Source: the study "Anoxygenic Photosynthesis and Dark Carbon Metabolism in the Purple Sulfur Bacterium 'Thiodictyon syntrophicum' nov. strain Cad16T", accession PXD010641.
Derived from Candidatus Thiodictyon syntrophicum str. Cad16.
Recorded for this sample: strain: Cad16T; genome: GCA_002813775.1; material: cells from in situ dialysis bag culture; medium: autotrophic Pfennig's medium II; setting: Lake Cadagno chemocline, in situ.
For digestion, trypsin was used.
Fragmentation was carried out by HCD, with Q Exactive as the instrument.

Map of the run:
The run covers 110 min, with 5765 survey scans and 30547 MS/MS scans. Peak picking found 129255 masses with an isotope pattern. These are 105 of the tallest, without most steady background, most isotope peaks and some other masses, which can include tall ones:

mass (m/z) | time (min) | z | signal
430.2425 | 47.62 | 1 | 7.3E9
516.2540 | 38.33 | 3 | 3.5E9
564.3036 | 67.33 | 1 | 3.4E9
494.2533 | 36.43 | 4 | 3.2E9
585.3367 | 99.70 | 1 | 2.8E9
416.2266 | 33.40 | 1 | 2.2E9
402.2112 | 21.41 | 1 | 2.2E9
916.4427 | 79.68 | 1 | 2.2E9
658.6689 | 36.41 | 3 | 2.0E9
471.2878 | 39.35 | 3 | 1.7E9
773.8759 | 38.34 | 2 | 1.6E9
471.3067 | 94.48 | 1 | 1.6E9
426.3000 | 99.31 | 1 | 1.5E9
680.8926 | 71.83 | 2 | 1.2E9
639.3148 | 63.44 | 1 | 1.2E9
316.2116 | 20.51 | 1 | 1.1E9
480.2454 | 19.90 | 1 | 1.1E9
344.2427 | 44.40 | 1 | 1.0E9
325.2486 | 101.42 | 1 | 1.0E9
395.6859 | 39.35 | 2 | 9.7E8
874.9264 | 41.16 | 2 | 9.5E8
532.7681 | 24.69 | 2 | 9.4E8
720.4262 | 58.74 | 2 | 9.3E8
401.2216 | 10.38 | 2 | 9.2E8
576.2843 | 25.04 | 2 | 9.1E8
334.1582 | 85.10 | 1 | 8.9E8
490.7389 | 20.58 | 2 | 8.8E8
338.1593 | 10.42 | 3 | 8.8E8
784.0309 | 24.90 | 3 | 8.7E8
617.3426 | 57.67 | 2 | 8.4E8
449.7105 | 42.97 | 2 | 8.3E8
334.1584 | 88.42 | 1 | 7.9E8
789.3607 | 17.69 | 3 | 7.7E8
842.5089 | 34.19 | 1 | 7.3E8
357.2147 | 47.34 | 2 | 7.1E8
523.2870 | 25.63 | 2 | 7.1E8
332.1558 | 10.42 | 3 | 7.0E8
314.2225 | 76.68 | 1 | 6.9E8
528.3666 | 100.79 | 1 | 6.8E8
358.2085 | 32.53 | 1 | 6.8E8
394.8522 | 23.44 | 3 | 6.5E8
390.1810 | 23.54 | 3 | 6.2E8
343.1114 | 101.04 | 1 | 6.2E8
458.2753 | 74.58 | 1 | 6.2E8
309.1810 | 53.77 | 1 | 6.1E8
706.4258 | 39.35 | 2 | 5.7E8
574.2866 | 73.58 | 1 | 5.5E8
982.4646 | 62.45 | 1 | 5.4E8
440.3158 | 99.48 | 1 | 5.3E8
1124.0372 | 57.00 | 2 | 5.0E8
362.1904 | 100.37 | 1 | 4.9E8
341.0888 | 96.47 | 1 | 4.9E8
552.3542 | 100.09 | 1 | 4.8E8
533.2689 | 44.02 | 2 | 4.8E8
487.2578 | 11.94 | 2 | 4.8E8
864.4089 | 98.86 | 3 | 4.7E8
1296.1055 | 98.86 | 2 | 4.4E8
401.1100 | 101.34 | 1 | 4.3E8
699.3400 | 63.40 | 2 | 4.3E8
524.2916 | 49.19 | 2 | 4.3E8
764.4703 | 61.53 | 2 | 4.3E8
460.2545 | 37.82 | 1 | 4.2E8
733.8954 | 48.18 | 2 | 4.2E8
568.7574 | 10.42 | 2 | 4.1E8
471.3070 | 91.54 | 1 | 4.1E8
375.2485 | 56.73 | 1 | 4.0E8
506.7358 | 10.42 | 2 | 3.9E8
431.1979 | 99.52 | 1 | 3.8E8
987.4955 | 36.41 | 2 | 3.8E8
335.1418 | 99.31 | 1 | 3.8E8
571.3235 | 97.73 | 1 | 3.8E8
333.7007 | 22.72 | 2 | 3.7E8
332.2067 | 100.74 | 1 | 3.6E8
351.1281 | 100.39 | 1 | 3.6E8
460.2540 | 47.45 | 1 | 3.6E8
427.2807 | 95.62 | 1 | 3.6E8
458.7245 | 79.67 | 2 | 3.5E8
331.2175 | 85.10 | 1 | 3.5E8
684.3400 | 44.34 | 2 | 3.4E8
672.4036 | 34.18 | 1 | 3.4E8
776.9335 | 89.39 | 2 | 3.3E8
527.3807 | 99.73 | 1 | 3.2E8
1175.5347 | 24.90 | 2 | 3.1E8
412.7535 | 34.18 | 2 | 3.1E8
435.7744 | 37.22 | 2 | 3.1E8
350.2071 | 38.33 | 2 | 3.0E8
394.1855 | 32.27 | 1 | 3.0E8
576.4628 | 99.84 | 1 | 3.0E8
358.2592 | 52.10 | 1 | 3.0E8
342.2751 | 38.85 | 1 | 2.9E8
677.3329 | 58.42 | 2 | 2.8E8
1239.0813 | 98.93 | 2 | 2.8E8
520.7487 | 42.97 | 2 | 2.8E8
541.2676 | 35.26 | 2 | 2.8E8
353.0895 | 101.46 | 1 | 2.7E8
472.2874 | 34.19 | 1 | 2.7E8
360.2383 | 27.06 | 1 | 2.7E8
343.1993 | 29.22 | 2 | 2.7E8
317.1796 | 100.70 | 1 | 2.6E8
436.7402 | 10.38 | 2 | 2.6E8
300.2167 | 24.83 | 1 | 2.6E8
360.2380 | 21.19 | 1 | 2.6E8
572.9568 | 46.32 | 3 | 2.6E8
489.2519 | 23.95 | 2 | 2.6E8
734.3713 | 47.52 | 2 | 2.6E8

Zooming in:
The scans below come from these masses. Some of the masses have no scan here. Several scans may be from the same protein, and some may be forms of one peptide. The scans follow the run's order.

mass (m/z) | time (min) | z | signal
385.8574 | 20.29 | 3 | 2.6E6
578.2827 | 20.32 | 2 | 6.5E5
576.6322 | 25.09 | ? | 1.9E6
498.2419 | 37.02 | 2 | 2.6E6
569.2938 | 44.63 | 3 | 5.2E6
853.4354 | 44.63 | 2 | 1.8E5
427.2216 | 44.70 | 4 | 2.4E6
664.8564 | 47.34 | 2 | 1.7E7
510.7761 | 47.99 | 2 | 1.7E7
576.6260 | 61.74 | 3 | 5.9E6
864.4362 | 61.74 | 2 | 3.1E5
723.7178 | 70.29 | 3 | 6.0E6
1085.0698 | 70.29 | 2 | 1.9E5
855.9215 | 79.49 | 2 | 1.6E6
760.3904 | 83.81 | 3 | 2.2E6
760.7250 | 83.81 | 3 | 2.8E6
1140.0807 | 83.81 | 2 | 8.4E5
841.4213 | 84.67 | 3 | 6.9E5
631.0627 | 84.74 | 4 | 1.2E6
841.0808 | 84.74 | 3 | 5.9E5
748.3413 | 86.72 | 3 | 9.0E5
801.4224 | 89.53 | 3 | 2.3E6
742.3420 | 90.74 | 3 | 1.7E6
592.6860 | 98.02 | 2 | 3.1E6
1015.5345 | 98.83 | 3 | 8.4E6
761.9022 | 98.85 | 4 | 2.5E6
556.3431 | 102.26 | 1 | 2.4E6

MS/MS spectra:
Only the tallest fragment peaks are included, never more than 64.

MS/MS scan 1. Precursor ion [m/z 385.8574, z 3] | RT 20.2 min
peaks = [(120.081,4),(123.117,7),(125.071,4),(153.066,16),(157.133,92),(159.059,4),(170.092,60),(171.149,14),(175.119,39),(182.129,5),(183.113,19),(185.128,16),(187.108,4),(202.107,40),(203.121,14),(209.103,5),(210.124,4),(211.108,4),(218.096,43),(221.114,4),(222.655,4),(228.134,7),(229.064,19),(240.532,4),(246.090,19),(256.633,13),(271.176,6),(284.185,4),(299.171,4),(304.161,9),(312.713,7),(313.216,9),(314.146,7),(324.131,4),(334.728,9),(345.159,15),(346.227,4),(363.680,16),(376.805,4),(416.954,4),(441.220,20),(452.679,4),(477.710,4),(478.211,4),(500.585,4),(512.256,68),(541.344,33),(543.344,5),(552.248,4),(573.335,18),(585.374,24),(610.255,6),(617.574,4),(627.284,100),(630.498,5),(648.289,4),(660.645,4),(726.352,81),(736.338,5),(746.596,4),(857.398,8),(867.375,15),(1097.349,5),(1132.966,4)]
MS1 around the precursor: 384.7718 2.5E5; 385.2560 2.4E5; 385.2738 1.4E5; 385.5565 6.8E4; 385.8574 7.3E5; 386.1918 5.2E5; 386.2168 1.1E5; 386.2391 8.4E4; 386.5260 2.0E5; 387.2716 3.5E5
Marked peaks: [(175.12, "y1 +R"), (304.16, "y2 +E"), (441.22, "y3 +H"), (221.11, "y3(2+)"), (512.26, "y4 +A"), (256.63, "y4(2+)"), (627.28, "y5 +D"), (314.15, "y5(2+)"), (726.35, "y6 +V"), (363.68, "y6(2+)"), (857.40, "y7 +M"), (185.13, "b2 +AL"), (299.17, "b3 +N"), (610.26, "y5-17"), (477.71, "y8-17(2+)"), (157.13, "a2"), (271.18, "a3"), (209.10, "internal AH"), (218.10, "internal NM-28"), (228.13, "internal LN"), (246.09, "internal NM"), (324.13, "internal DAH"), (345.16, "internal NMV"), (478.21, "y8-17(2+) 13C")]
Rank 1: ALNMVDAHER
Est. probability: 99%

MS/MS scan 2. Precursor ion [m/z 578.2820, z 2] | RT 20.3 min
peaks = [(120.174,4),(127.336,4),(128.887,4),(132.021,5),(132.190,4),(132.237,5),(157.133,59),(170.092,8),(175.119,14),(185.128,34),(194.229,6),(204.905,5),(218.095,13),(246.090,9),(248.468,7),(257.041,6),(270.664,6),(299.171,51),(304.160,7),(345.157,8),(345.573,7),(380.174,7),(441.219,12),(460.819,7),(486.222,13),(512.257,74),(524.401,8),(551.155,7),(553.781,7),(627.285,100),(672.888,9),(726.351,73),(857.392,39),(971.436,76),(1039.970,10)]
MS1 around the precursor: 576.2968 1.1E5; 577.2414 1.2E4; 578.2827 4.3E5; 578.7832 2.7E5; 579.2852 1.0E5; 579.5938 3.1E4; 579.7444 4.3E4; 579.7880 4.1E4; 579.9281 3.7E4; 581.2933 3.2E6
Same neutral mass as scan 1, at another charge and at about the same time. Shared peaks include scan 1's b3, y1, y2, y3, y4, y5, y6 and y7.
Marked peaks: [(175.12, "y1 +R"), (304.16, "y2 +E"), (441.22, "y3 +H"), (512.26, "y4 +A"), (627.29, "y5 +D"), (726.35, "y6 +V"), (857.39, "y7 +M"), (971.44, "y8 +N"), (486.22, "y8(2+)"), (185.13, "b2 +AL"), (299.17, "b3 +N"), (157.13, "a2"), (218.10, "internal NM-28"), (246.09, "internal NM"), (345.16, "internal NMV")]
Rank 1: ALNMVDAHER
Est. probability: 99%

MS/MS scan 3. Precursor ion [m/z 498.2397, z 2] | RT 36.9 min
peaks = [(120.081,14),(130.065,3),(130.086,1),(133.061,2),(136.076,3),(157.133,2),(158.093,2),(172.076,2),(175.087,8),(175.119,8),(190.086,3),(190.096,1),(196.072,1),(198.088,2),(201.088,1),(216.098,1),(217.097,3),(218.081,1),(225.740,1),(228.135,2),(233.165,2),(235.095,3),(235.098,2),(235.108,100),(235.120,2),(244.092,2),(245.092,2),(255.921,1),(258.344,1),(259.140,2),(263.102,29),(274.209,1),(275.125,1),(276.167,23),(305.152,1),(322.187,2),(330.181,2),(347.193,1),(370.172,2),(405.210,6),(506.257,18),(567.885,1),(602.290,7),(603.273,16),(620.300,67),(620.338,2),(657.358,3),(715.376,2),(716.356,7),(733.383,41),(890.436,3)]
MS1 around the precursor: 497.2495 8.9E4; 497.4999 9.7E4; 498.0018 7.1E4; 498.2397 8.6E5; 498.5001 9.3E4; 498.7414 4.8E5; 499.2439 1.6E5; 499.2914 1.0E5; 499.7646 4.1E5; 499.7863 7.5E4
Marked peaks: [(175.12, "y1 +R"), (276.17, "y2 +T"), (405.21, "y3 +E"), (506.26, "y4 +T"), (620.30, "y5 +N"), (733.38, "y6 +I"), (263.10, "b2 +DF"), (158.09, "y1-17"), (259.14, "y2-17"), (602.29, "y5-18"), (603.27, "y5-17"), (715.38, "y6-18"), (716.36, "y6-17"), (245.09, "b2-18"), (235.11, "a2"), (198.09, "internal NT-18"), (216.10, "internal NT"), (228.14, "internal IN"), (120.08, "immonium F")]
Rank 1: DFINTETR
Est. probability: 90%

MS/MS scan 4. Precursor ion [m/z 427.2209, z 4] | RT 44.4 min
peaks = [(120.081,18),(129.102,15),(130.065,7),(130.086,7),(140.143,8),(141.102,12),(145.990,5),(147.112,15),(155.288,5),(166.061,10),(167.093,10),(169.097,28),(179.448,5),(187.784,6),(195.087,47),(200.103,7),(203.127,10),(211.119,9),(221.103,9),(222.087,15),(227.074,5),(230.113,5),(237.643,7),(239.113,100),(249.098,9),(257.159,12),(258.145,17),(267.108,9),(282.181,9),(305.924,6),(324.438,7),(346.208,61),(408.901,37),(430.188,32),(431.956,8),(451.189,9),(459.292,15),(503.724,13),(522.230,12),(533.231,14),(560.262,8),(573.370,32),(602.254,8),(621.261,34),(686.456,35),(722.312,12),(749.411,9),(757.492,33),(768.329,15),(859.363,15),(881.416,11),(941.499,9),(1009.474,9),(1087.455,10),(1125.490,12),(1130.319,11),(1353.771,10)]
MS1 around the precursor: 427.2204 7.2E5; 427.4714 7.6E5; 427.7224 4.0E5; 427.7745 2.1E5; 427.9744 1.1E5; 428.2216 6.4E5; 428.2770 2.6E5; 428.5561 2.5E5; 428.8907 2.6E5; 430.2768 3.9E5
Marked peaks: [(147.11, "y1 +K"), (346.21, "y3 +AQ"), (459.29, "y4 +L"), (239.11, "b2 +TH"), (451.19, "b4 +PD"), (522.23, "b5 +A"), (722.31, "b7 +AE"), (859.36, "b8 +H"), (430.19, "b8(2+)"), (503.72, "b9(2+) +F"), (560.26, "b10(2+) +L"), (129.10, "y1-18"), (130.09, "y1-17"), (257.16, "y2-18"), (258.15, "y2-17"), (221.10, "b2-18"), (211.12, "a2"), (621.26, "internal PDAAEH"), (120.08, "immonium F")]
Rank 1: THPDAAEHFLQLAQK
Est. probability: 99%

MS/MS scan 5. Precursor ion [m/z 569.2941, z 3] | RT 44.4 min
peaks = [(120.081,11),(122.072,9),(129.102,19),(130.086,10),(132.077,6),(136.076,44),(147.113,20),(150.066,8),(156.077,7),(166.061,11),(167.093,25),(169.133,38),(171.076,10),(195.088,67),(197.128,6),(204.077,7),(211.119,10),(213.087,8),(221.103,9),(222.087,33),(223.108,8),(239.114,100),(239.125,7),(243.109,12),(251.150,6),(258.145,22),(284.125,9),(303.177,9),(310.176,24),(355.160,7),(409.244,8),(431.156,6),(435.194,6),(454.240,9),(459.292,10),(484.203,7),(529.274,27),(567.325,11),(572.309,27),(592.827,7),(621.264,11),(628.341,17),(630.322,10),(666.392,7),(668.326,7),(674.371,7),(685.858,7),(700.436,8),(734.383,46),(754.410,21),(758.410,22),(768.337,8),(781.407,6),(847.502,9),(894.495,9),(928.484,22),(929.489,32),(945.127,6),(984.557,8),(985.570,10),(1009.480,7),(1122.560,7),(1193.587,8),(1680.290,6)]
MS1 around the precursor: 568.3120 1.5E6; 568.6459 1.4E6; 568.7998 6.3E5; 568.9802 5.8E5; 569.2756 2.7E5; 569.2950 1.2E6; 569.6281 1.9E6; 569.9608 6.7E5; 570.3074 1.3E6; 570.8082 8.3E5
Same neutral mass as scan 4, at another charge and at about the same time. Recurring here: that scan's b2, y1 and y4.
Marked peaks: [(147.11, "y1 +K"), (459.29, "y4 +LAQ"), (700.44, "y6 +LQ"), (847.50, "y7 +F"), (984.56, "y8 +H"), (592.83, "y10(2+) +AE"), (628.34, "y11(2+) +A"), (685.86, "y12(2+) +D"), (734.38, "y13(2+) +P"), (239.11, "b2 +TH"), (129.10, "y1-18"), (130.09, "y1-17"), (258.15, "y2-17"), (221.10, "b2-18"), (211.12, "a2"), (284.13, "internal PDA"), (355.16, "internal PDAA"), (484.20, "internal PDAAE"), (621.26, "internal PDAAEH"), (120.08, "immonium F")]
Rank 1: THPDAAEHFLQLAQK
Est. probability: 99%

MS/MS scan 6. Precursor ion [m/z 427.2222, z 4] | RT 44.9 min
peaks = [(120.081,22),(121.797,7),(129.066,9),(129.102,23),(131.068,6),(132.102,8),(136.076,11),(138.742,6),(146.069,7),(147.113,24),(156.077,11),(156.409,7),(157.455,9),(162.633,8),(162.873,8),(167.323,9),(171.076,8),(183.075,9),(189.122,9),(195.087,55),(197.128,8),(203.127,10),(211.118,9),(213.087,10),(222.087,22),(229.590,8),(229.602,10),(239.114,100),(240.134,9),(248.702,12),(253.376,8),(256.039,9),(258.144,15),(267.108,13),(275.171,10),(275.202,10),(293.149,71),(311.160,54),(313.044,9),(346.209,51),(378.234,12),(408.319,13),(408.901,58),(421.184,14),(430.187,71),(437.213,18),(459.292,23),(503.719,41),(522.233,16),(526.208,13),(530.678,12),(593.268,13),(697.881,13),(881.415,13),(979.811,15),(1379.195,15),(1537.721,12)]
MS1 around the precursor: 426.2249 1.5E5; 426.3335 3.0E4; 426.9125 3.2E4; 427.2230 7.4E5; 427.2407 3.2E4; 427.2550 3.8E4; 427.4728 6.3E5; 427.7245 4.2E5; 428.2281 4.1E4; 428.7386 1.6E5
The same neutral mass as scan 5, in a different charge state and at about the same time. The peaks in common include scan 5's b2, y1 and y4.
Marked peaks: [(147.11, "y1 +K"), (275.17, "y2 +Q"), (346.21, "y3 +A"), (459.29, "y4 +L"), (239.11, "b2 +TH"), (522.23, "b5 +PDA"), (593.27, "b6 +A"), (430.19, "b8(2+) +EH"), (503.72, "b9(2+) +F"), (129.10, "y1-18"), (258.14, "y2-17"), (421.18, "b8-18(2+)"), (211.12, "a2"), (120.08, "immonium F")]
Rank 1: THPDAAEHFLQLAQK
Est. probability: 99%

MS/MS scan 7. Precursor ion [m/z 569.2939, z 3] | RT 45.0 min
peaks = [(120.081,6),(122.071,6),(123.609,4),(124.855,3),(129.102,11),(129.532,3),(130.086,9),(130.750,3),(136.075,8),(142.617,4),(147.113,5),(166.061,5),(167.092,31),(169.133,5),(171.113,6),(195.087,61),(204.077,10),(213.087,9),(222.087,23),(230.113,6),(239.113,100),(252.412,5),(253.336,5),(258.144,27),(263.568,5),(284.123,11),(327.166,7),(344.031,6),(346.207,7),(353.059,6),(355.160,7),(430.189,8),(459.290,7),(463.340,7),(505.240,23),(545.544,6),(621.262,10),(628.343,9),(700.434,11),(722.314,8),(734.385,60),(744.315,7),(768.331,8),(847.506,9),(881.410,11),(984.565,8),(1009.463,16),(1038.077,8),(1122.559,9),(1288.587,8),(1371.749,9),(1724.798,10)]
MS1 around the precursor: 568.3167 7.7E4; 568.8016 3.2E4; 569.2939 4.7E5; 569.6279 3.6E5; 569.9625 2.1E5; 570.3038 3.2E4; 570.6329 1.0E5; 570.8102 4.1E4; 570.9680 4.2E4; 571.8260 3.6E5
Same neutral mass as scan 6, in a different charge state and at about the same time. Shared peaks include that scan's b2, b8(2+), y1, y3 and y4.
Marked peaks: [(147.11, "y1 +K"), (346.21, "y3 +AQ"), (459.29, "y4 +L"), (700.43, "y6 +LQ"), (847.51, "y7 +F"), (984.57, "y8 +H"), (628.34, "y11(2+) +AAE"), (734.39, "y13(2+) +PD"), (239.11, "b2 +TH"), (722.31, "b7"), (430.19, "b8(2+) +H"), (129.10, "y1-18"), (130.09, "y1-17"), (258.14, "y2-17"), (213.09, "internal PD"), (284.12, "internal PDA"), (355.16, "internal PDAA"), (621.26, "internal PDAAEH"), (120.08, "immonium F")]
Rank 1: THPDAAEHFLQLAQK
Est. probability: 99%

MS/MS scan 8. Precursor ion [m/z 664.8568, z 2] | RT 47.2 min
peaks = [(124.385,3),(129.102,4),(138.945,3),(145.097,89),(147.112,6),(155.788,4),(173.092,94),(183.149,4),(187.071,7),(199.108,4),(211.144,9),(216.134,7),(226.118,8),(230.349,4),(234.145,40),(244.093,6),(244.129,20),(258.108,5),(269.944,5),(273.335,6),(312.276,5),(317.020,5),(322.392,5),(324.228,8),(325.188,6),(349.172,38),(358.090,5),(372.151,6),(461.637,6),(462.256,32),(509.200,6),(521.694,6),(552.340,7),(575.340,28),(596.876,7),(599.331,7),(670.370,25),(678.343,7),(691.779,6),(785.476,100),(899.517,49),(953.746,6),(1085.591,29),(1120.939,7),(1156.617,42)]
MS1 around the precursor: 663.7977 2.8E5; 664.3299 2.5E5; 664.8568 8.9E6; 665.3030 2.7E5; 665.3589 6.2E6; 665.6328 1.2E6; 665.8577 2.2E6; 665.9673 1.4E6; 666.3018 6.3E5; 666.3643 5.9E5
Marked peaks: [(147.11, "y1 +K"), (234.15, "y2 +S"), (349.17, "y3 +D"), (462.26, "y4 +I"), (575.34, "y5 +L"), (785.48, "y7 +PL"), (899.52, "y8 +N"), (1085.59, "y10 +GE"), (1156.62, "y11 +A"), (173.09, "b2 +TA"), (244.13, "b3 +A"), (129.10, "y1-18"), (226.12, "b3-18"), (145.10, "a2"), (216.13, "a3"), (183.15, "internal PL-28"), (187.07, "internal GE"), (211.14, "internal PL"), (244.09, "internal EN"), (258.11, "internal AGE"), (324.23, "internal PLL"), (325.19, "internal NPL"), (372.15, "internal AGEN"), (552.34, "internal PLLID")]
Rank 1: TAAGENPLLIDSK
Est. probability: 99%

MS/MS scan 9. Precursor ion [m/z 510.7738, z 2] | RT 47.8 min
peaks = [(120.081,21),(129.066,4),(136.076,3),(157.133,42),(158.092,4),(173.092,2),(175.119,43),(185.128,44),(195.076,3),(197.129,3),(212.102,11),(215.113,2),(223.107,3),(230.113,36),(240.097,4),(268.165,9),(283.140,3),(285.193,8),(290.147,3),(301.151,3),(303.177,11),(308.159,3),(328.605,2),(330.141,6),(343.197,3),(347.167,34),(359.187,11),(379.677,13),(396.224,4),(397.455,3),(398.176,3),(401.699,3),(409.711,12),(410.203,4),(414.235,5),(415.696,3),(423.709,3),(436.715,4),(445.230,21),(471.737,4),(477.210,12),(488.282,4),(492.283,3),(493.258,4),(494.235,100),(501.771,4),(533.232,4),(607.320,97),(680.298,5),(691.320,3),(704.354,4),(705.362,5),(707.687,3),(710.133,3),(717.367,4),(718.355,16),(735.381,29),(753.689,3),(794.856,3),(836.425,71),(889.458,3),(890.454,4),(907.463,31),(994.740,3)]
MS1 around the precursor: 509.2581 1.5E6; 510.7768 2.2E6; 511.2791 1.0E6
Marked peaks: [(175.12, "y1 +R"), (290.15, "y2 +D"), (347.17, "y3 +G"), (494.24, "y4 +F"), (607.32, "y5 +L"), (735.38, "y6 +Q"), (836.43, "y7 +T"), (907.46, "y8 +A"), (185.13, "b2 +LA"), (414.24, "b4 +TQ"), (158.09, "y1-17"), (330.14, "y3-17"), (477.21, "y4-17"), (717.37, "y6-18"), (718.36, "y6-17"), (359.19, "y6-18(2+)"), (409.71, "y7-18(2+)"), (410.20, "y7-17(2+)"), (889.46, "y8-18"), (445.23, "y8-18(2+)"), (268.17, "b3-18"), (396.22, "b4-18"), (157.13, "a2"), (501.77, "prec-18(2+)"), (173.09, "internal AT"), (212.10, "internal TQ-18"), (230.11, "internal TQ"), (283.14, "internal ATQ-18"), (301.15, "internal ATQ"), (343.20, "internal TQL"), (120.08, "immonium F")]
Rank 1: LATQLFGDR
Est. probability: 90%

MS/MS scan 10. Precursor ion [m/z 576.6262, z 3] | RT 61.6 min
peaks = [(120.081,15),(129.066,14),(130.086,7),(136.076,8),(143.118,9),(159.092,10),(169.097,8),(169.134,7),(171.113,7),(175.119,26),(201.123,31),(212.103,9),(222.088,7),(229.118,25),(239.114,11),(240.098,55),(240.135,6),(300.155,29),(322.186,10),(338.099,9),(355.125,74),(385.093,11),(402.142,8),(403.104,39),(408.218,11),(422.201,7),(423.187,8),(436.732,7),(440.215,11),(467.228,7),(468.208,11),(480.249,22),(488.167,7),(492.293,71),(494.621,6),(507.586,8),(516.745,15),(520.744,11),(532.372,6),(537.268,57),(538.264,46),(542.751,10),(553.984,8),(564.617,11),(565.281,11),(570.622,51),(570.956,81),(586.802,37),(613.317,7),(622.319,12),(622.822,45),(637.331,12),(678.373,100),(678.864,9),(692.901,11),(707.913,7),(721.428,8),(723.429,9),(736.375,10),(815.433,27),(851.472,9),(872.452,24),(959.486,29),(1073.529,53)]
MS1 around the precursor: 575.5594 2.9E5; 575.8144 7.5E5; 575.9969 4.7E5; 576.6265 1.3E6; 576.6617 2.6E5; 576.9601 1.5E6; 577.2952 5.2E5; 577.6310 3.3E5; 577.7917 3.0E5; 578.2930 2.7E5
Marked peaks: [(175.12, "y1 +R"), (322.19, "y2 +F"), (492.29, "y4 +GL"), (678.37, "y5 +W"), (815.43, "y6 +H"), (408.22, "y6(2+)"), (872.45, "y7 +G"), (436.73, "y7(2+)"), (959.49, "y8 +S"), (480.25, "y8(2+)"), (1073.53, "y9 +N"), (537.27, "y9(2+)"), (586.80, "y10(2+) +V"), (622.32, "y11(2+) +A"), (678.86, "y12(2+) +L"), (736.38, "y13(2+) +D"), (613.32, "y11-18(2+)"), (239.11, "b2-18"), (240.10, "b2-17"), (355.13, "b3-17"), (467.23, "b4-18"), (468.21, "b4-17"), (538.26, "b5-18"), (637.33, "b6-18"), (516.75, "b10-18(2+)"), (570.62, "prec-18(3+)"), (570.96, "prec-17(3+)"), (143.12, "internal AV-28"), (171.11, "internal AV"), (201.12, "internal DL-28"), (229.12, "internal DL"), (300.16, "internal DLA"), (120.08, "immonium F"), (159.09, "immonium W")]
Rank 1: QQDLAVNSGHWGLFR
Est. probability: 99%

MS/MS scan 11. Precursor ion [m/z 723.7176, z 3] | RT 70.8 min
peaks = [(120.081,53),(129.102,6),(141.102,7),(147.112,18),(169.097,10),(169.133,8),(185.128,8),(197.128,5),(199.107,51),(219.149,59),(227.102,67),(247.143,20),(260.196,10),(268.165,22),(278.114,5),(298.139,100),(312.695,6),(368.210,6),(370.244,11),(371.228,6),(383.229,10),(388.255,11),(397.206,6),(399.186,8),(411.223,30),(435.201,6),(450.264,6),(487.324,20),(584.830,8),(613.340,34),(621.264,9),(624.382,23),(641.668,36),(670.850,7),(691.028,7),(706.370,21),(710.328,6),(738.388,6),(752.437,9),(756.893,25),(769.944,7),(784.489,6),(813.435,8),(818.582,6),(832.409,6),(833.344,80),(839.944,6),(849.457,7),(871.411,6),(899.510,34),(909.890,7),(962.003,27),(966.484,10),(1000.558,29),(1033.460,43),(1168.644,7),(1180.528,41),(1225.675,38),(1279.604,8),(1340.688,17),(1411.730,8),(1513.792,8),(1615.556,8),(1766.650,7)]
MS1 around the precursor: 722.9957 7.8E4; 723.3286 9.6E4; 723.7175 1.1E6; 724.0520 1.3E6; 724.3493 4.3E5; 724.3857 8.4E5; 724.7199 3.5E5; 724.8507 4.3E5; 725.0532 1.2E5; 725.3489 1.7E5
Marked peaks: [(147.11, "y1 +K"), (260.20, "y2 +I"), (388.26, "y3 +Q"), (487.32, "y4 +V"), (624.38, "y5 +H"), (312.70, "y5(2+)"), (752.44, "y6 +Q"), (899.51, "y7 +F"), (1000.56, "y8 +T"), (1168.64, "y10 +PA"), (584.83, "y10(2+)"), (1225.68, "y11 +G"), (613.34, "y11(2+)"), (1340.69, "y12 +D"), (670.85, "y12(2+)"), (1411.73, "y13 +A"), (706.37, "y13(2+)"), (756.89, "y14(2+) +T"), (813.44, "y15(2+) +L"), (962.00, "y18(2+) +PEA"), (641.67, "y18(3+)"), (247.14, "b2 +VF"), (129.10, "y1-18"), (370.24, "y3-18"), (371.23, "y3-17"), (368.21, "y6-17(2+)"), (839.94, "y16-18(2+)"), (219.15, "a2"), (141.10, "internal PA-28"), (169.10, "internal PA"), (185.13, "internal AL"), (199.11, "internal PE-28"), (227.10, "internal PE"), (298.14, "internal PEA"), (411.22, "internal PEAL"), (120.08, "immonium F")]
Rank 1: VFPEALTADGPATFQHVQIK
Est. probability: 99%

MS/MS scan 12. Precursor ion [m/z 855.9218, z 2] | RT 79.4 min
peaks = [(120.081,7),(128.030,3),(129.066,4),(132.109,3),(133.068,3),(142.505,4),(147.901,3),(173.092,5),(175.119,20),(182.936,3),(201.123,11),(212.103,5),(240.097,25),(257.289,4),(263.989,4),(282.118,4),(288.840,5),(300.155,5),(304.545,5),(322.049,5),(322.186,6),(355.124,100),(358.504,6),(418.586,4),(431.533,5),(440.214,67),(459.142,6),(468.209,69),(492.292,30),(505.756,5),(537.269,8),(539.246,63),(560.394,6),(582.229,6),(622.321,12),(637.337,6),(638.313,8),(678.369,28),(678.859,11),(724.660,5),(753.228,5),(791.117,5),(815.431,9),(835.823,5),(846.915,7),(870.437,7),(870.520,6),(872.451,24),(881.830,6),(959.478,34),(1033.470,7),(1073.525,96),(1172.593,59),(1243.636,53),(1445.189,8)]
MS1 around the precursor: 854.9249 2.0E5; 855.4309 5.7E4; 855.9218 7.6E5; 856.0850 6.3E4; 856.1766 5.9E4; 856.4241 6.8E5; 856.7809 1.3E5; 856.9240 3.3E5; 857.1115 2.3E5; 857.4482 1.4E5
Against scan 10, this peptide measures about 17.03 Da lighter. Shared peaks include that scan's y5, y6, y7, y8, y9, y9(2+), y11(2+) and y12(2+).
Marked peaks: [(175.12, "y1 +R"), (322.19, "y2 +F"), (492.29, "y4 +GL"), (678.37, "y5 +W"), (815.43, "y6 +H"), (872.45, "y7 +G"), (959.48, "y8 +S"), (1073.53, "y9 +N"), (537.27, "y9(2+)"), (1172.59, "y10 +V"), (1243.64, "y11 +A"), (622.32, "y11(2+)"), (678.86, "y12(2+) +L"), (240.10, "b2 +(pyro)-QQ"), (355.12, "b3 +D"), (468.21, "b4 +L"), (539.25, "b5 +A"), (638.31, "b6 +V"), (1033.47, "b10"), (212.10, "a2"), (440.21, "a4"), (846.92, "prec-18(2+)"), (282.12, "internal SGH"), (300.16, "internal DLA"), (120.08, "immonium F")]
Rank 1: (pyro)-QQDLAVNSGHWGLFR
Est. probability: 99%

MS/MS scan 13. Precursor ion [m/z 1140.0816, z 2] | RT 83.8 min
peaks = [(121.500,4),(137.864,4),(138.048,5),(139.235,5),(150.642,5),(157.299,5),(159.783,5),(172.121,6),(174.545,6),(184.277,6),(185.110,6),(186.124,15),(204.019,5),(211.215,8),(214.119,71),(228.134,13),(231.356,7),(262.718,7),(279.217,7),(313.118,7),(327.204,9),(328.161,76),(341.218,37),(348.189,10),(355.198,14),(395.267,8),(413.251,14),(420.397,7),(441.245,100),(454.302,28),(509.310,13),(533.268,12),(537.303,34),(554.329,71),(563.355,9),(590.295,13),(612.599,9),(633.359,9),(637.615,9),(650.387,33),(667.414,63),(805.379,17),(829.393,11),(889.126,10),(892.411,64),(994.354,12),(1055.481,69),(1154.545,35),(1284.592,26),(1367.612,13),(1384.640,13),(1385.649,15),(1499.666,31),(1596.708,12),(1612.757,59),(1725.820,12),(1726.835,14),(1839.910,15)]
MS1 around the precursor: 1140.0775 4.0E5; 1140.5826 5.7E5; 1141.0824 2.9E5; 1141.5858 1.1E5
Marked peaks: [(348.19, "y3 +NSK"), (533.27, "y5 +GQ"), (590.30, "y6 +G"), (805.38, "y8 +NT"), (892.41, "y9 +S"), (1055.48, "y10 +Y"), (1154.55, "y11 +V"), (1384.64, "y13 +TE"), (1499.67, "y14 +D"), (1612.76, "y15 +L"), (1725.82, "y16 +I"), (214.12, "b2 +NV"), (328.16, "b3 +N"), (441.25, "b4 +L"), (554.33, "b5 +L"), (667.41, "b6 +I"), (1367.61, "y13-17"), (537.30, "b5-17"), (650.39, "b6-17"), (186.12, "a2"), (413.25, "a4"), (228.13, "internal NL"), (327.20, "internal VNL"), (341.22, "internal NLL"), (454.30, "internal NLLI"), (1385.65, "y13 13C"), (1726.84, "y16 13C")]
Rank 1: NVNLLILDTEVYSNTGGQNSK
Est. probability: 99%

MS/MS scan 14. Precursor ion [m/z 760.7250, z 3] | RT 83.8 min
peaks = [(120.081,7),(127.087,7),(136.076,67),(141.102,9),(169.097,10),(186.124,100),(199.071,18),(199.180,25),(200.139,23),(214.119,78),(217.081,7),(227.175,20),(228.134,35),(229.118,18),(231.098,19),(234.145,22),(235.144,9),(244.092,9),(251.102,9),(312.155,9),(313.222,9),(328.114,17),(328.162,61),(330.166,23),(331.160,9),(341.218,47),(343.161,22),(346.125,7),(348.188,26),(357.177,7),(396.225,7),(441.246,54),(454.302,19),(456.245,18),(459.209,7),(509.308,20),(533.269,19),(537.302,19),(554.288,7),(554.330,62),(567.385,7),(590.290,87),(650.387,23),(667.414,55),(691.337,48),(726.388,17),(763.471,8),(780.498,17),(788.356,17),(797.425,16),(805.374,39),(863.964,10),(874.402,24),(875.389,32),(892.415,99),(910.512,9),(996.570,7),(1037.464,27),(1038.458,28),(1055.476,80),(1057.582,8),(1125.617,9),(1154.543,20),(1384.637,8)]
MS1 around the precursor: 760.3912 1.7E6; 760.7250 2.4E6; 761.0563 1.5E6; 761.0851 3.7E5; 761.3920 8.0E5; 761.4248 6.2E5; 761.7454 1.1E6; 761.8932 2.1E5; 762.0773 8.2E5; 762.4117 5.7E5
Marked peaks: [(234.15, "y2 +SK"), (348.19, "y3 +N"), (533.27, "y5 +GQ"), (590.29, "y6 +G"), (691.34, "y7 +T"), (805.37, "y8 +N"), (892.42, "y9 +S"), (1055.48, "y10 +Y"), (1154.54, "y11 +V"), (1384.64, "y13 +TE"), (214.12, "b2 +NV"), (328.16, "b3 +N"), (441.25, "b4 +L"), (554.33, "b5 +L"), (667.41, "b6 +I"), (780.50, "b7 +L"), (996.57, "b9 +DT"), (1125.62, "b10 +E"), (331.16, "y3-17"), (788.36, "y8-17"), (874.40, "y9-18"), (875.39, "y9-17"), (1037.46, "y10-18"), (1038.46, "y10-17"), (537.30, "b5-17"), (650.39, "b6-17"), (763.47, "b7-17"), (186.12, "a2"), (199.07, "internal DT-18"), (199.18, "internal LL-28"), (200.14, "internal NL-28"), (217.08, "internal DT"), (227.18, "internal LL"), (228.13, "internal NL"), (229.12, "internal LD"), (231.10, "internal TE"), (251.10, "internal YS"), (312.16, "internal LDT-18"), (328.11, "internal DTE-18"), (330.17, "internal LDT"), (341.22, "internal NLL"), (346.13, "internal DTE"), (454.30, "internal NLLI"), (459.21, "internal LDTE"), (136.08, "immonium Y")]
Rank 1: NVNLLILDTEVYSNTGGQNSK via the M+1 peak
Est. probability: 99%

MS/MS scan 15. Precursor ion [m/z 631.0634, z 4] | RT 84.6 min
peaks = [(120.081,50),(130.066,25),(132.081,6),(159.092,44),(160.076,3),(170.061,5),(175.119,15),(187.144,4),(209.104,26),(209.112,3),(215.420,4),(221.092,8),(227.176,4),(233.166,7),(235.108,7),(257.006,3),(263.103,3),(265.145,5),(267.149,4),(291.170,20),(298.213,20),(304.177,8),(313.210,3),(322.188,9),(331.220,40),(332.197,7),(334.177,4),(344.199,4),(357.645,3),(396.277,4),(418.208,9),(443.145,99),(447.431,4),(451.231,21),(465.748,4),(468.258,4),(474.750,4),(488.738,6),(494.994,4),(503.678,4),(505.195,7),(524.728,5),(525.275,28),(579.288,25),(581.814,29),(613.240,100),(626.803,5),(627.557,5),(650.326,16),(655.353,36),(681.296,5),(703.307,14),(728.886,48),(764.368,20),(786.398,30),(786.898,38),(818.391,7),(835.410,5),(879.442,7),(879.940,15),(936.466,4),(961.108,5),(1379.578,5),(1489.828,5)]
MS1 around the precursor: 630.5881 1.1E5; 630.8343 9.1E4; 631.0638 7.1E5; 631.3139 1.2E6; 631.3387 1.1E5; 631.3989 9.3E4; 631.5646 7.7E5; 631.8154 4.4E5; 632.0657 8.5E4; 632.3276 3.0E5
Marked peaks: [(175.12, "y1 +R"), (331.22, "y2 +R"), (835.41, "y6"), (418.21, "y6(2+)"), (474.75, "y7(2+) +L"), (525.28, "y8(2+) +T"), (581.81, "y9(2+) +L"), (655.35, "y10(2+) +F"), (728.89, "y11(2+) +F"), (786.40, "y12(2+) +D"), (879.44, "y13(2+) +W"), (936.47, "y14(2+) +N"), (209.10, "b2 +HA"), (322.19, "b3 +I"), (451.23, "b4 +E"), (579.29, "b5 +Q"), (650.33, "b6 +A"), (764.37, "b7 +N"), (313.21, "y2-18"), (818.39, "y6-17"), (465.75, "y7-18(2+)"), (304.18, "b3-18"), (524.73, "b9-17(2+)"), (626.80, "prec-17(4+)"), (235.11, "internal DF-28"), (263.10, "internal DF"), (505.20, "internal PEYD"), (120.08, "immonium F"), (159.09, "immonium W"), (786.90, "y12(2+) 13C"), (879.94, "y13(2+) 13C")]
Rank 1: HAIEQANWDFFLTLPEYDRR
Est. probability: 99%

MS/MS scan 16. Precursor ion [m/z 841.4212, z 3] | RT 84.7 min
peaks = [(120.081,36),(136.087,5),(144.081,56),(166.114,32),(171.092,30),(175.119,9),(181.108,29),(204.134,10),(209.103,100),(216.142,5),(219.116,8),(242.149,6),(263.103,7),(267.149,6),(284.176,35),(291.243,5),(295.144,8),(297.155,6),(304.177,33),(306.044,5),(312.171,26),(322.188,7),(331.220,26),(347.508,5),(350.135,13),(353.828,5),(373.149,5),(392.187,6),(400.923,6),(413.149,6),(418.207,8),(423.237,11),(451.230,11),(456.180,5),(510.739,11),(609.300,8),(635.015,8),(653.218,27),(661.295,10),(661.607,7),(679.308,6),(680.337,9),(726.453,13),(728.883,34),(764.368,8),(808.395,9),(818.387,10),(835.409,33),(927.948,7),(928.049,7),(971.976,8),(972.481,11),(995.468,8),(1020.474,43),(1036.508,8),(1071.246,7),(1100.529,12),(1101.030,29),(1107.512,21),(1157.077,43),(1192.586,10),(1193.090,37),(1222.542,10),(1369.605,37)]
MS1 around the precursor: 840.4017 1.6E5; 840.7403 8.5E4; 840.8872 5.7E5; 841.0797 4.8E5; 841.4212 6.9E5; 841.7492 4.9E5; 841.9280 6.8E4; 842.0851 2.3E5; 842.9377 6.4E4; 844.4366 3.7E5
Marked peaks: [(175.12, "y1 +R"), (331.22, "y2 +R"), (166.11, "y2(2+)"), (835.41, "y6"), (418.21, "y6(2+)"), (728.88, "y11(2+)"), (971.98, "y15(2+)"), (1100.53, "y17(2+) +EQ"), (1157.08, "y18(2+) +I"), (1192.59, "y19(2+) +A"), (209.10, "b2 +HA"), (322.19, "b3 +I"), (451.23, "b4 +E"), (764.37, "b7 +QAN"), (818.39, "y6-17"), (927.95, "y14-17(2+)"), (304.18, "b3-18"), (181.11, "a2"), (423.24, "a4"), (263.10, "internal DF"), (267.15, "internal FF-28"), (295.14, "internal FF"), (661.30, "internal PEYDR"), (120.08, "immonium F"), (972.48, "y15(2+) 13C"), (1101.03, "y17(2+) 13C"), (1193.09, "y19(2+) 13C")]
Rank 1: HAIEQANWDFFLTLPEYDRR via the M+1 peak
Est. probability: 90%

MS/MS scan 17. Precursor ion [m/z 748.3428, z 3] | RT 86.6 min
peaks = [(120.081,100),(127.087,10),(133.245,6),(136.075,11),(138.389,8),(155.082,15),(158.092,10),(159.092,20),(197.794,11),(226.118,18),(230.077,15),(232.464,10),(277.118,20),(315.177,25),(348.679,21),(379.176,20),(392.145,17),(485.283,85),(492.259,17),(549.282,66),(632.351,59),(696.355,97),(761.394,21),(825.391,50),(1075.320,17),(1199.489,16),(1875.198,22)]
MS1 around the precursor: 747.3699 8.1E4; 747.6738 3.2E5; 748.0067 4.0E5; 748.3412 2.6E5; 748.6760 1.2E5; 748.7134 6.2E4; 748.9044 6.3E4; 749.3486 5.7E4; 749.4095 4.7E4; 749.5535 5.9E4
Marked peaks: [(379.18, "y3 +GM(ox)R"), (492.26, "y4 +L"), (549.28, "y5 +G"), (696.36, "y6 +F"), (348.68, "y6(2+)"), (825.39, "y7 +E"), (155.08, "b2 +GP"), (226.12, "b3 +A"), (158.09, "y1-17"), (315.18, "y3-64"), (485.28, "y5-64"), (632.35, "y6-64"), (761.39, "y7-64"), (127.09, "a2"), (230.08, "internal DN"), (277.12, "internal FE"), (392.15, "internal FED"), (120.08, "immonium F"), (159.09, "immonium W")]
Rank 1: GPAWNNSLFEDNAEFGLGM(ox)R via the M+2 peak
Est. probability: 90%

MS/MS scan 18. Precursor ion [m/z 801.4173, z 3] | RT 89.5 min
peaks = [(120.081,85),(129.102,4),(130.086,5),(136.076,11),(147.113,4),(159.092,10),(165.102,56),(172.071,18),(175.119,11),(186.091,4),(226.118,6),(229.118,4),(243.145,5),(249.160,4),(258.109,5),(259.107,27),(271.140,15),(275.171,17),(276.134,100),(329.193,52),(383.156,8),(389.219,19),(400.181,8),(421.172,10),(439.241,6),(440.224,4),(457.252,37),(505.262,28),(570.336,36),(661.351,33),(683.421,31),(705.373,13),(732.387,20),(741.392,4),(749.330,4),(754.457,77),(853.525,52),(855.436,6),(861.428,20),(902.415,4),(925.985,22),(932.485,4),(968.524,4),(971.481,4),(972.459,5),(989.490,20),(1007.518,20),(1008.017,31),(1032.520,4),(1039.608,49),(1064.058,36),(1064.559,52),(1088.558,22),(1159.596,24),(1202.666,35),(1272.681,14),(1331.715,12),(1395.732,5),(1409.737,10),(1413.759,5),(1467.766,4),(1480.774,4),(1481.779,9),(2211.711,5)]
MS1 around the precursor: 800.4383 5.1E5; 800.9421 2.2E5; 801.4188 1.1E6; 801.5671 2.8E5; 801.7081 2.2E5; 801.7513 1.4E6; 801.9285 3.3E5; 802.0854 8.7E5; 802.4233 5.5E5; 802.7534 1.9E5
Marked peaks: [(147.11, "y1 +K"), (275.17, "y3 +GA"), (505.26, "y5 +TE"), (661.35, "y7 +GV"), (732.39, "y8 +A"), (861.43, "y9 +E"), (989.49, "y10 +Q"), (1088.56, "y11 +V"), (1159.60, "y12 +A"), (1272.68, "y13 +L"), (1409.74, "y14 +H"), (705.37, "y14(2+)"), (1480.77, "y15 +A"), (925.99, "y18(2+) +EQL"), (1007.52, "y19(2+) +Y"), (1064.06, "y20(2+) +L"), (276.13, "b2 +FQ"), (389.22, "b3 +L"), (1413.76, "b12"), (129.10, "y1-18"), (130.09, "y1-17"), (971.48, "y10-18"), (972.46, "y10-17"), (259.11, "b2-17"), (1395.73, "b12-18"), (258.11, "internal EQ"), (421.17, "internal YEQ"), (120.08, "immonium F"), (136.08, "immonium Y"), (1008.02, "y19(2+) 13C"), (1064.56, "y20(2+) 13C")]
Rank 1: FQLYEQLAHLAVQEAGVTEGAK
Est. probability: 99%

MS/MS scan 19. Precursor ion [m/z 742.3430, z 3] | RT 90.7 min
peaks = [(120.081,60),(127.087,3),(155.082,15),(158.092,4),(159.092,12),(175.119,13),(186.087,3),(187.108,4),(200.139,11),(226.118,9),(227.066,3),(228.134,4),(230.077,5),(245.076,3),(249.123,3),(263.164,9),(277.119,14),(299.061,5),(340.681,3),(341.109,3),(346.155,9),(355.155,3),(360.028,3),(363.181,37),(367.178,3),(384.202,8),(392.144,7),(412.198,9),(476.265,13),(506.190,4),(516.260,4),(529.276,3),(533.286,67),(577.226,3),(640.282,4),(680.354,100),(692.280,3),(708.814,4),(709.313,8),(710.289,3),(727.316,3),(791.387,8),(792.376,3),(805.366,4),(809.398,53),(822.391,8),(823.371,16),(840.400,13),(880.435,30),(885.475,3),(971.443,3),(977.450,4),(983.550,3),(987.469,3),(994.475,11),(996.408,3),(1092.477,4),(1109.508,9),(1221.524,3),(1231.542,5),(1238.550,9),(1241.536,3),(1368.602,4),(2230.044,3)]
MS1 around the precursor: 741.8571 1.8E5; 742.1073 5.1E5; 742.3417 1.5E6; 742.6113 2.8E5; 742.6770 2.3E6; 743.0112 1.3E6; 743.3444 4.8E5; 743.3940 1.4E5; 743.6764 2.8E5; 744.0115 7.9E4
Marked peaks: [(175.12, "y1 +R"), (363.18, "y3 +GM"), (476.27, "y4 +L"), (533.29, "y5 +G"), (680.35, "y6 +F"), (340.68, "y6(2+)"), (809.40, "y7 +E"), (880.44, "y8 +A"), (994.48, "y9 +N"), (1109.51, "y10 +D"), (1238.55, "y11 +E"), (155.08, "b2 +GP"), (226.12, "b3 +A"), (412.20, "b4 +W"), (640.28, "b6 +NN"), (727.32, "b7 +S"), (840.40, "b8 +L"), (987.47, "b9 +F"), (1231.54, "b11 +ED"), (158.09, "y1-17"), (346.16, "y3-17"), (516.26, "y5-17"), (791.39, "y7-18"), (792.38, "y7-17"), (977.45, "y9-17"), (1092.48, "y10-17"), (1221.52, "y11-17"), (709.31, "b7-18"), (710.29, "b7-17"), (822.39, "b8-18"), (823.37, "b8-17"), (127.09, "a2"), (384.20, "a4"), (186.09, "internal NA"), (227.07, "internal ED-18"), (228.13, "internal GLG"), (230.08, "internal DN"), (245.08, "internal ED"), (249.12, "internal FE-28"), (277.12, "internal FE"), (392.14, "internal FED"), (506.19, "internal FEDN"), (120.08, "immonium F"), (159.09, "immonium W")]
Rank 1: GPAWNNSLFEDNAEFGLGMR
Est. probability: 99%

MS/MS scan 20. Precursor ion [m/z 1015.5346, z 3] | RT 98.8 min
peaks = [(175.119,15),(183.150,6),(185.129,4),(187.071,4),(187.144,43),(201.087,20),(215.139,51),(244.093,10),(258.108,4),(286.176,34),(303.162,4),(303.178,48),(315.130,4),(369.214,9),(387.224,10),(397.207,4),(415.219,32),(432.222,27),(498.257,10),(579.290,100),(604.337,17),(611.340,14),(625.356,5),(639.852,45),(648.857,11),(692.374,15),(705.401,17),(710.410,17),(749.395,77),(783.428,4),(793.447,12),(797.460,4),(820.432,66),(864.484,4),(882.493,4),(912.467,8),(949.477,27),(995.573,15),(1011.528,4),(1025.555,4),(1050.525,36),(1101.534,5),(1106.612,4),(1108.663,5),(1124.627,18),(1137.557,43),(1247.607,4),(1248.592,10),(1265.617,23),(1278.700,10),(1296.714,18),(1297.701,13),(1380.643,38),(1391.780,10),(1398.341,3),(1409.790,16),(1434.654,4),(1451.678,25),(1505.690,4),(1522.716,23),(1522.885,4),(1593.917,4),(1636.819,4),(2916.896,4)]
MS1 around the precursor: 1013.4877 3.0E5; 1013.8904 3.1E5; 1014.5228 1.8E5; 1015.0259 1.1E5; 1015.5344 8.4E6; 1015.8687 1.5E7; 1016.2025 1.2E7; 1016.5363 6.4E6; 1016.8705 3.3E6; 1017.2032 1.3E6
Marked peaks: [(175.12, "y1 +R"), (303.18, "y2 +Q"), (432.22, "y3 +E"), (579.29, "y4 +F"), (692.37, "y5 +I"), (749.40, "y6 +G"), (820.43, "y7 +A"), (949.48, "y8 +E"), (1050.53, "y9 +T"), (1137.56, "y10 +S"), (1265.62, "y11 +Q"), (1380.64, "y12 +D"), (1451.68, "y13 +A"), (1522.72, "y14 +A"), (215.14, "b2 +TL"), (286.18, "b3 +A"), (415.22, "b4 +E"), (625.36, "b6 +PI"), (783.43, "b8 +GT"), (912.47, "b9 +E"), (1025.56, "b10 +L"), (1124.63, "b11 +V"), (1296.71, "b13 +TA"), (1409.79, "b14 +L"), (1522.89, "b15 +L"), (1593.92, "b16 +A"), (1247.61, "y11-18"), (1248.59, "y11-17"), (1434.65, "y13-17"), (1505.69, "y14-17"), (397.21, "b4-18"), (1106.61, "b11-18"), (1278.70, "b13-18"), (1391.78, "b14-18"), (187.14, "a2"), (387.22, "a4"), (185.13, "internal LA"), (187.07, "internal AD"), (201.09, "internal AE"), (244.09, "internal DQ"), (258.11, "internal EQ"), (315.13, "internal ADQ"), (369.21, "internal PIGT"), (498.26, "internal PIGTE"), (611.34, "internal PIGTEL")]
Rank 1: TLAEPIGTELVTALLAADQSTEAGIFEQR
Est. probability: 99%

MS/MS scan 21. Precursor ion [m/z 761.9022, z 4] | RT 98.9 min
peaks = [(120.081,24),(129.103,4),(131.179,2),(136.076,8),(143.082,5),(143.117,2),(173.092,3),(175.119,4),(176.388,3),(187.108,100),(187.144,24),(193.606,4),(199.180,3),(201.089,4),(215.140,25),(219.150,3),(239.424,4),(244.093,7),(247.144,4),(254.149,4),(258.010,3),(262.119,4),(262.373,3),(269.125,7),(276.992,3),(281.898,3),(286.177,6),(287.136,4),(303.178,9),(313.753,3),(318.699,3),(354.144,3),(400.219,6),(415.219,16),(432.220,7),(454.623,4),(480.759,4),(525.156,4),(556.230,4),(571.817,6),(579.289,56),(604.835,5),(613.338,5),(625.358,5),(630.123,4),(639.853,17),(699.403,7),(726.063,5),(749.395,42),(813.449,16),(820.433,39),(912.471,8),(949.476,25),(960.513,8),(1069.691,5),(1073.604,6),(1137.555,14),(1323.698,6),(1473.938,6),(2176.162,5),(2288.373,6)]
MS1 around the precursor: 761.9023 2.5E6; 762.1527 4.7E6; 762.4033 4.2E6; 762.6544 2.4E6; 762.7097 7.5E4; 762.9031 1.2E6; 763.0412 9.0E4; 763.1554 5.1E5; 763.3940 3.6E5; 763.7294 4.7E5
The same neutral mass as scan 20, at another charge and at about the same time. Shared peaks include scan 20's y1, y2, y3, y4, y6, y7, y8 and y10.
Marked peaks: [(175.12, "y1 +R"), (303.18, "y2 +Q"), (432.22, "y3 +E"), (579.29, "y4 +F"), (749.40, "y6 +GI"), (820.43, "y7 +A"), (949.48, "y8 +E"), (1137.56, "y10 +ST"), (215.14, "b2 +TL"), (286.18, "b3 +A"), (415.22, "b4 +E"), (625.36, "b6 +PI"), (912.47, "b9 +GTE"), (187.14, "a2"), (143.08, "internal AA"), (173.09, "internal TA"), (201.09, "internal AE"), (244.09, "internal DQ"), (120.08, "immonium F")]
Rank 1: TLAEPIGTELVTALLAADQSTEAGIFEQR
Est. probability: 90%

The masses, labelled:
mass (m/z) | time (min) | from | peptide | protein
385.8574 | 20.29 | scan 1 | ALNMVDAHER | Pyruvate-flavodoxin oxidoreductase (A0A2K8U3Z8)
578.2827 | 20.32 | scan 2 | ALNMVDAHER | Pyruvate-flavodoxin oxidoreductase (A0A2K8U3Z8)
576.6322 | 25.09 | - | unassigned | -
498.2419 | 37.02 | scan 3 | DFINTETR | Pyruvate-flavodoxin oxidoreductase (A0A2K8U3Z8)
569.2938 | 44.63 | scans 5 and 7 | THPDAAEHFLQLAQK | Pyruvate-flavodoxin oxidoreductase (A0A2K8U3Z8)
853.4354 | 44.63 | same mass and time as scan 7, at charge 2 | THPDAAEHFLQLAQK | Pyruvate-flavodoxin oxidoreductase (A0A2K8U3Z8)
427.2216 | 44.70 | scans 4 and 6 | THPDAAEHFLQLAQK | Pyruvate-flavodoxin oxidoreductase (A0A2K8U3Z8)
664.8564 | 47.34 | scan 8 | TAAGENPLLIDSK | Pyruvate-flavodoxin oxidoreductase (A0A2K8U3Z8)
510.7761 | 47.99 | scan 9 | LATQLFGDR | Pyruvate-flavodoxin oxidoreductase (A0A2K8U3Z8)
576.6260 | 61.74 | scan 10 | QQDLAVNSGHWGLFR | Pyruvate-flavodoxin oxidoreductase (A0A2K8U3Z8)
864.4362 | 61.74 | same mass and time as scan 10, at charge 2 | QQDLAVNSGHWGLFR | Pyruvate-flavodoxin oxidoreductase (A0A2K8U3Z8)
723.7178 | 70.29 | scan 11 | VFPEALTADGPATFQHVQIK | Pyruvate-flavodoxin oxidoreductase (A0A2K8U3Z8)
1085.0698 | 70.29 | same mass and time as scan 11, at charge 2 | VFPEALTADGPATFQHVQIK | Pyruvate-flavodoxin oxidoreductase (A0A2K8U3Z8)
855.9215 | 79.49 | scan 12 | (pyro)-QQDLAVNSGHWGLFR | Pyruvate-flavodoxin oxidoreductase (A0A2K8U3Z8)
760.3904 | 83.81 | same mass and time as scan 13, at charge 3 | NVNLLILDTEVYSNTGGQNSK | Pyruvate-flavodoxin oxidoreductase (A0A2K8U3Z8)
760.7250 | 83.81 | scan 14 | NVNLLILDTEVYSNTGGQNSK via the M+1 peak | Pyruvate-flavodoxin oxidoreductase (A0A2K8U3Z8)
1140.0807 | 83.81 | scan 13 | NVNLLILDTEVYSNTGGQNSK | Pyruvate-flavodoxin oxidoreductase (A0A2K8U3Z8)
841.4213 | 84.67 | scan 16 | HAIEQANWDFFLTLPEYDRR via the M+1 peak | Pyruvate-flavodoxin oxidoreductase (A0A2K8U3Z8)
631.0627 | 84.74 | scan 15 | HAIEQANWDFFLTLPEYDRR | Pyruvate-flavodoxin oxidoreductase (A0A2K8U3Z8)
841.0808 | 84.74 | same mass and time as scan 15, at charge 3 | HAIEQANWDFFLTLPEYDRR | Pyruvate-flavodoxin oxidoreductase (A0A2K8U3Z8)
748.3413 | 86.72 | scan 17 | GPAWNNSLFEDNAEFGLGM(ox)R via the M+2 peak | Pyruvate-flavodoxin oxidoreductase (A0A2K8U3Z8)
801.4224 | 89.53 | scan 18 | FQLYEQLAHLAVQEAGVTEGAK | Pyruvate-flavodoxin oxidoreductase (A0A2K8U3Z8)
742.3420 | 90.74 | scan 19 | GPAWNNSLFEDNAEFGLGMR | Pyruvate-flavodoxin oxidoreductase (A0A2K8U3Z8)
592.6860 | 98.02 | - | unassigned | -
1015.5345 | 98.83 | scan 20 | TLAEPIGTELVTALLAADQSTEAGIFEQR | Pyruvate-flavodoxin oxidoreductase (A0A2K8U3Z8)
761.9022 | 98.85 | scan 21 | TLAEPIGTELVTALLAADQSTEAGIFEQR | Pyruvate-flavodoxin oxidoreductase (A0A2K8U3Z8)
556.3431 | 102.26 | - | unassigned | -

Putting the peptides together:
- Scans 1, 2, 3, 4, 5, 6, 7, 8, 9, 10, 11, 12, 13, 14, 15, 16, 17, 18, 19, 20 and 21: 12 peptides of Pyruvate-flavodoxin oxidoreductase (THSYN_04340, A0A2K8U3Z8, Candidatus Thiodictyon). These scans cover residues 717-736, 777-806, 840-848, 878-897, 913-941, 1000-1020, 1101-1115, 1121-1133, 1141-1148, 1155-1169 and 1175-1196 of its 1199 residues.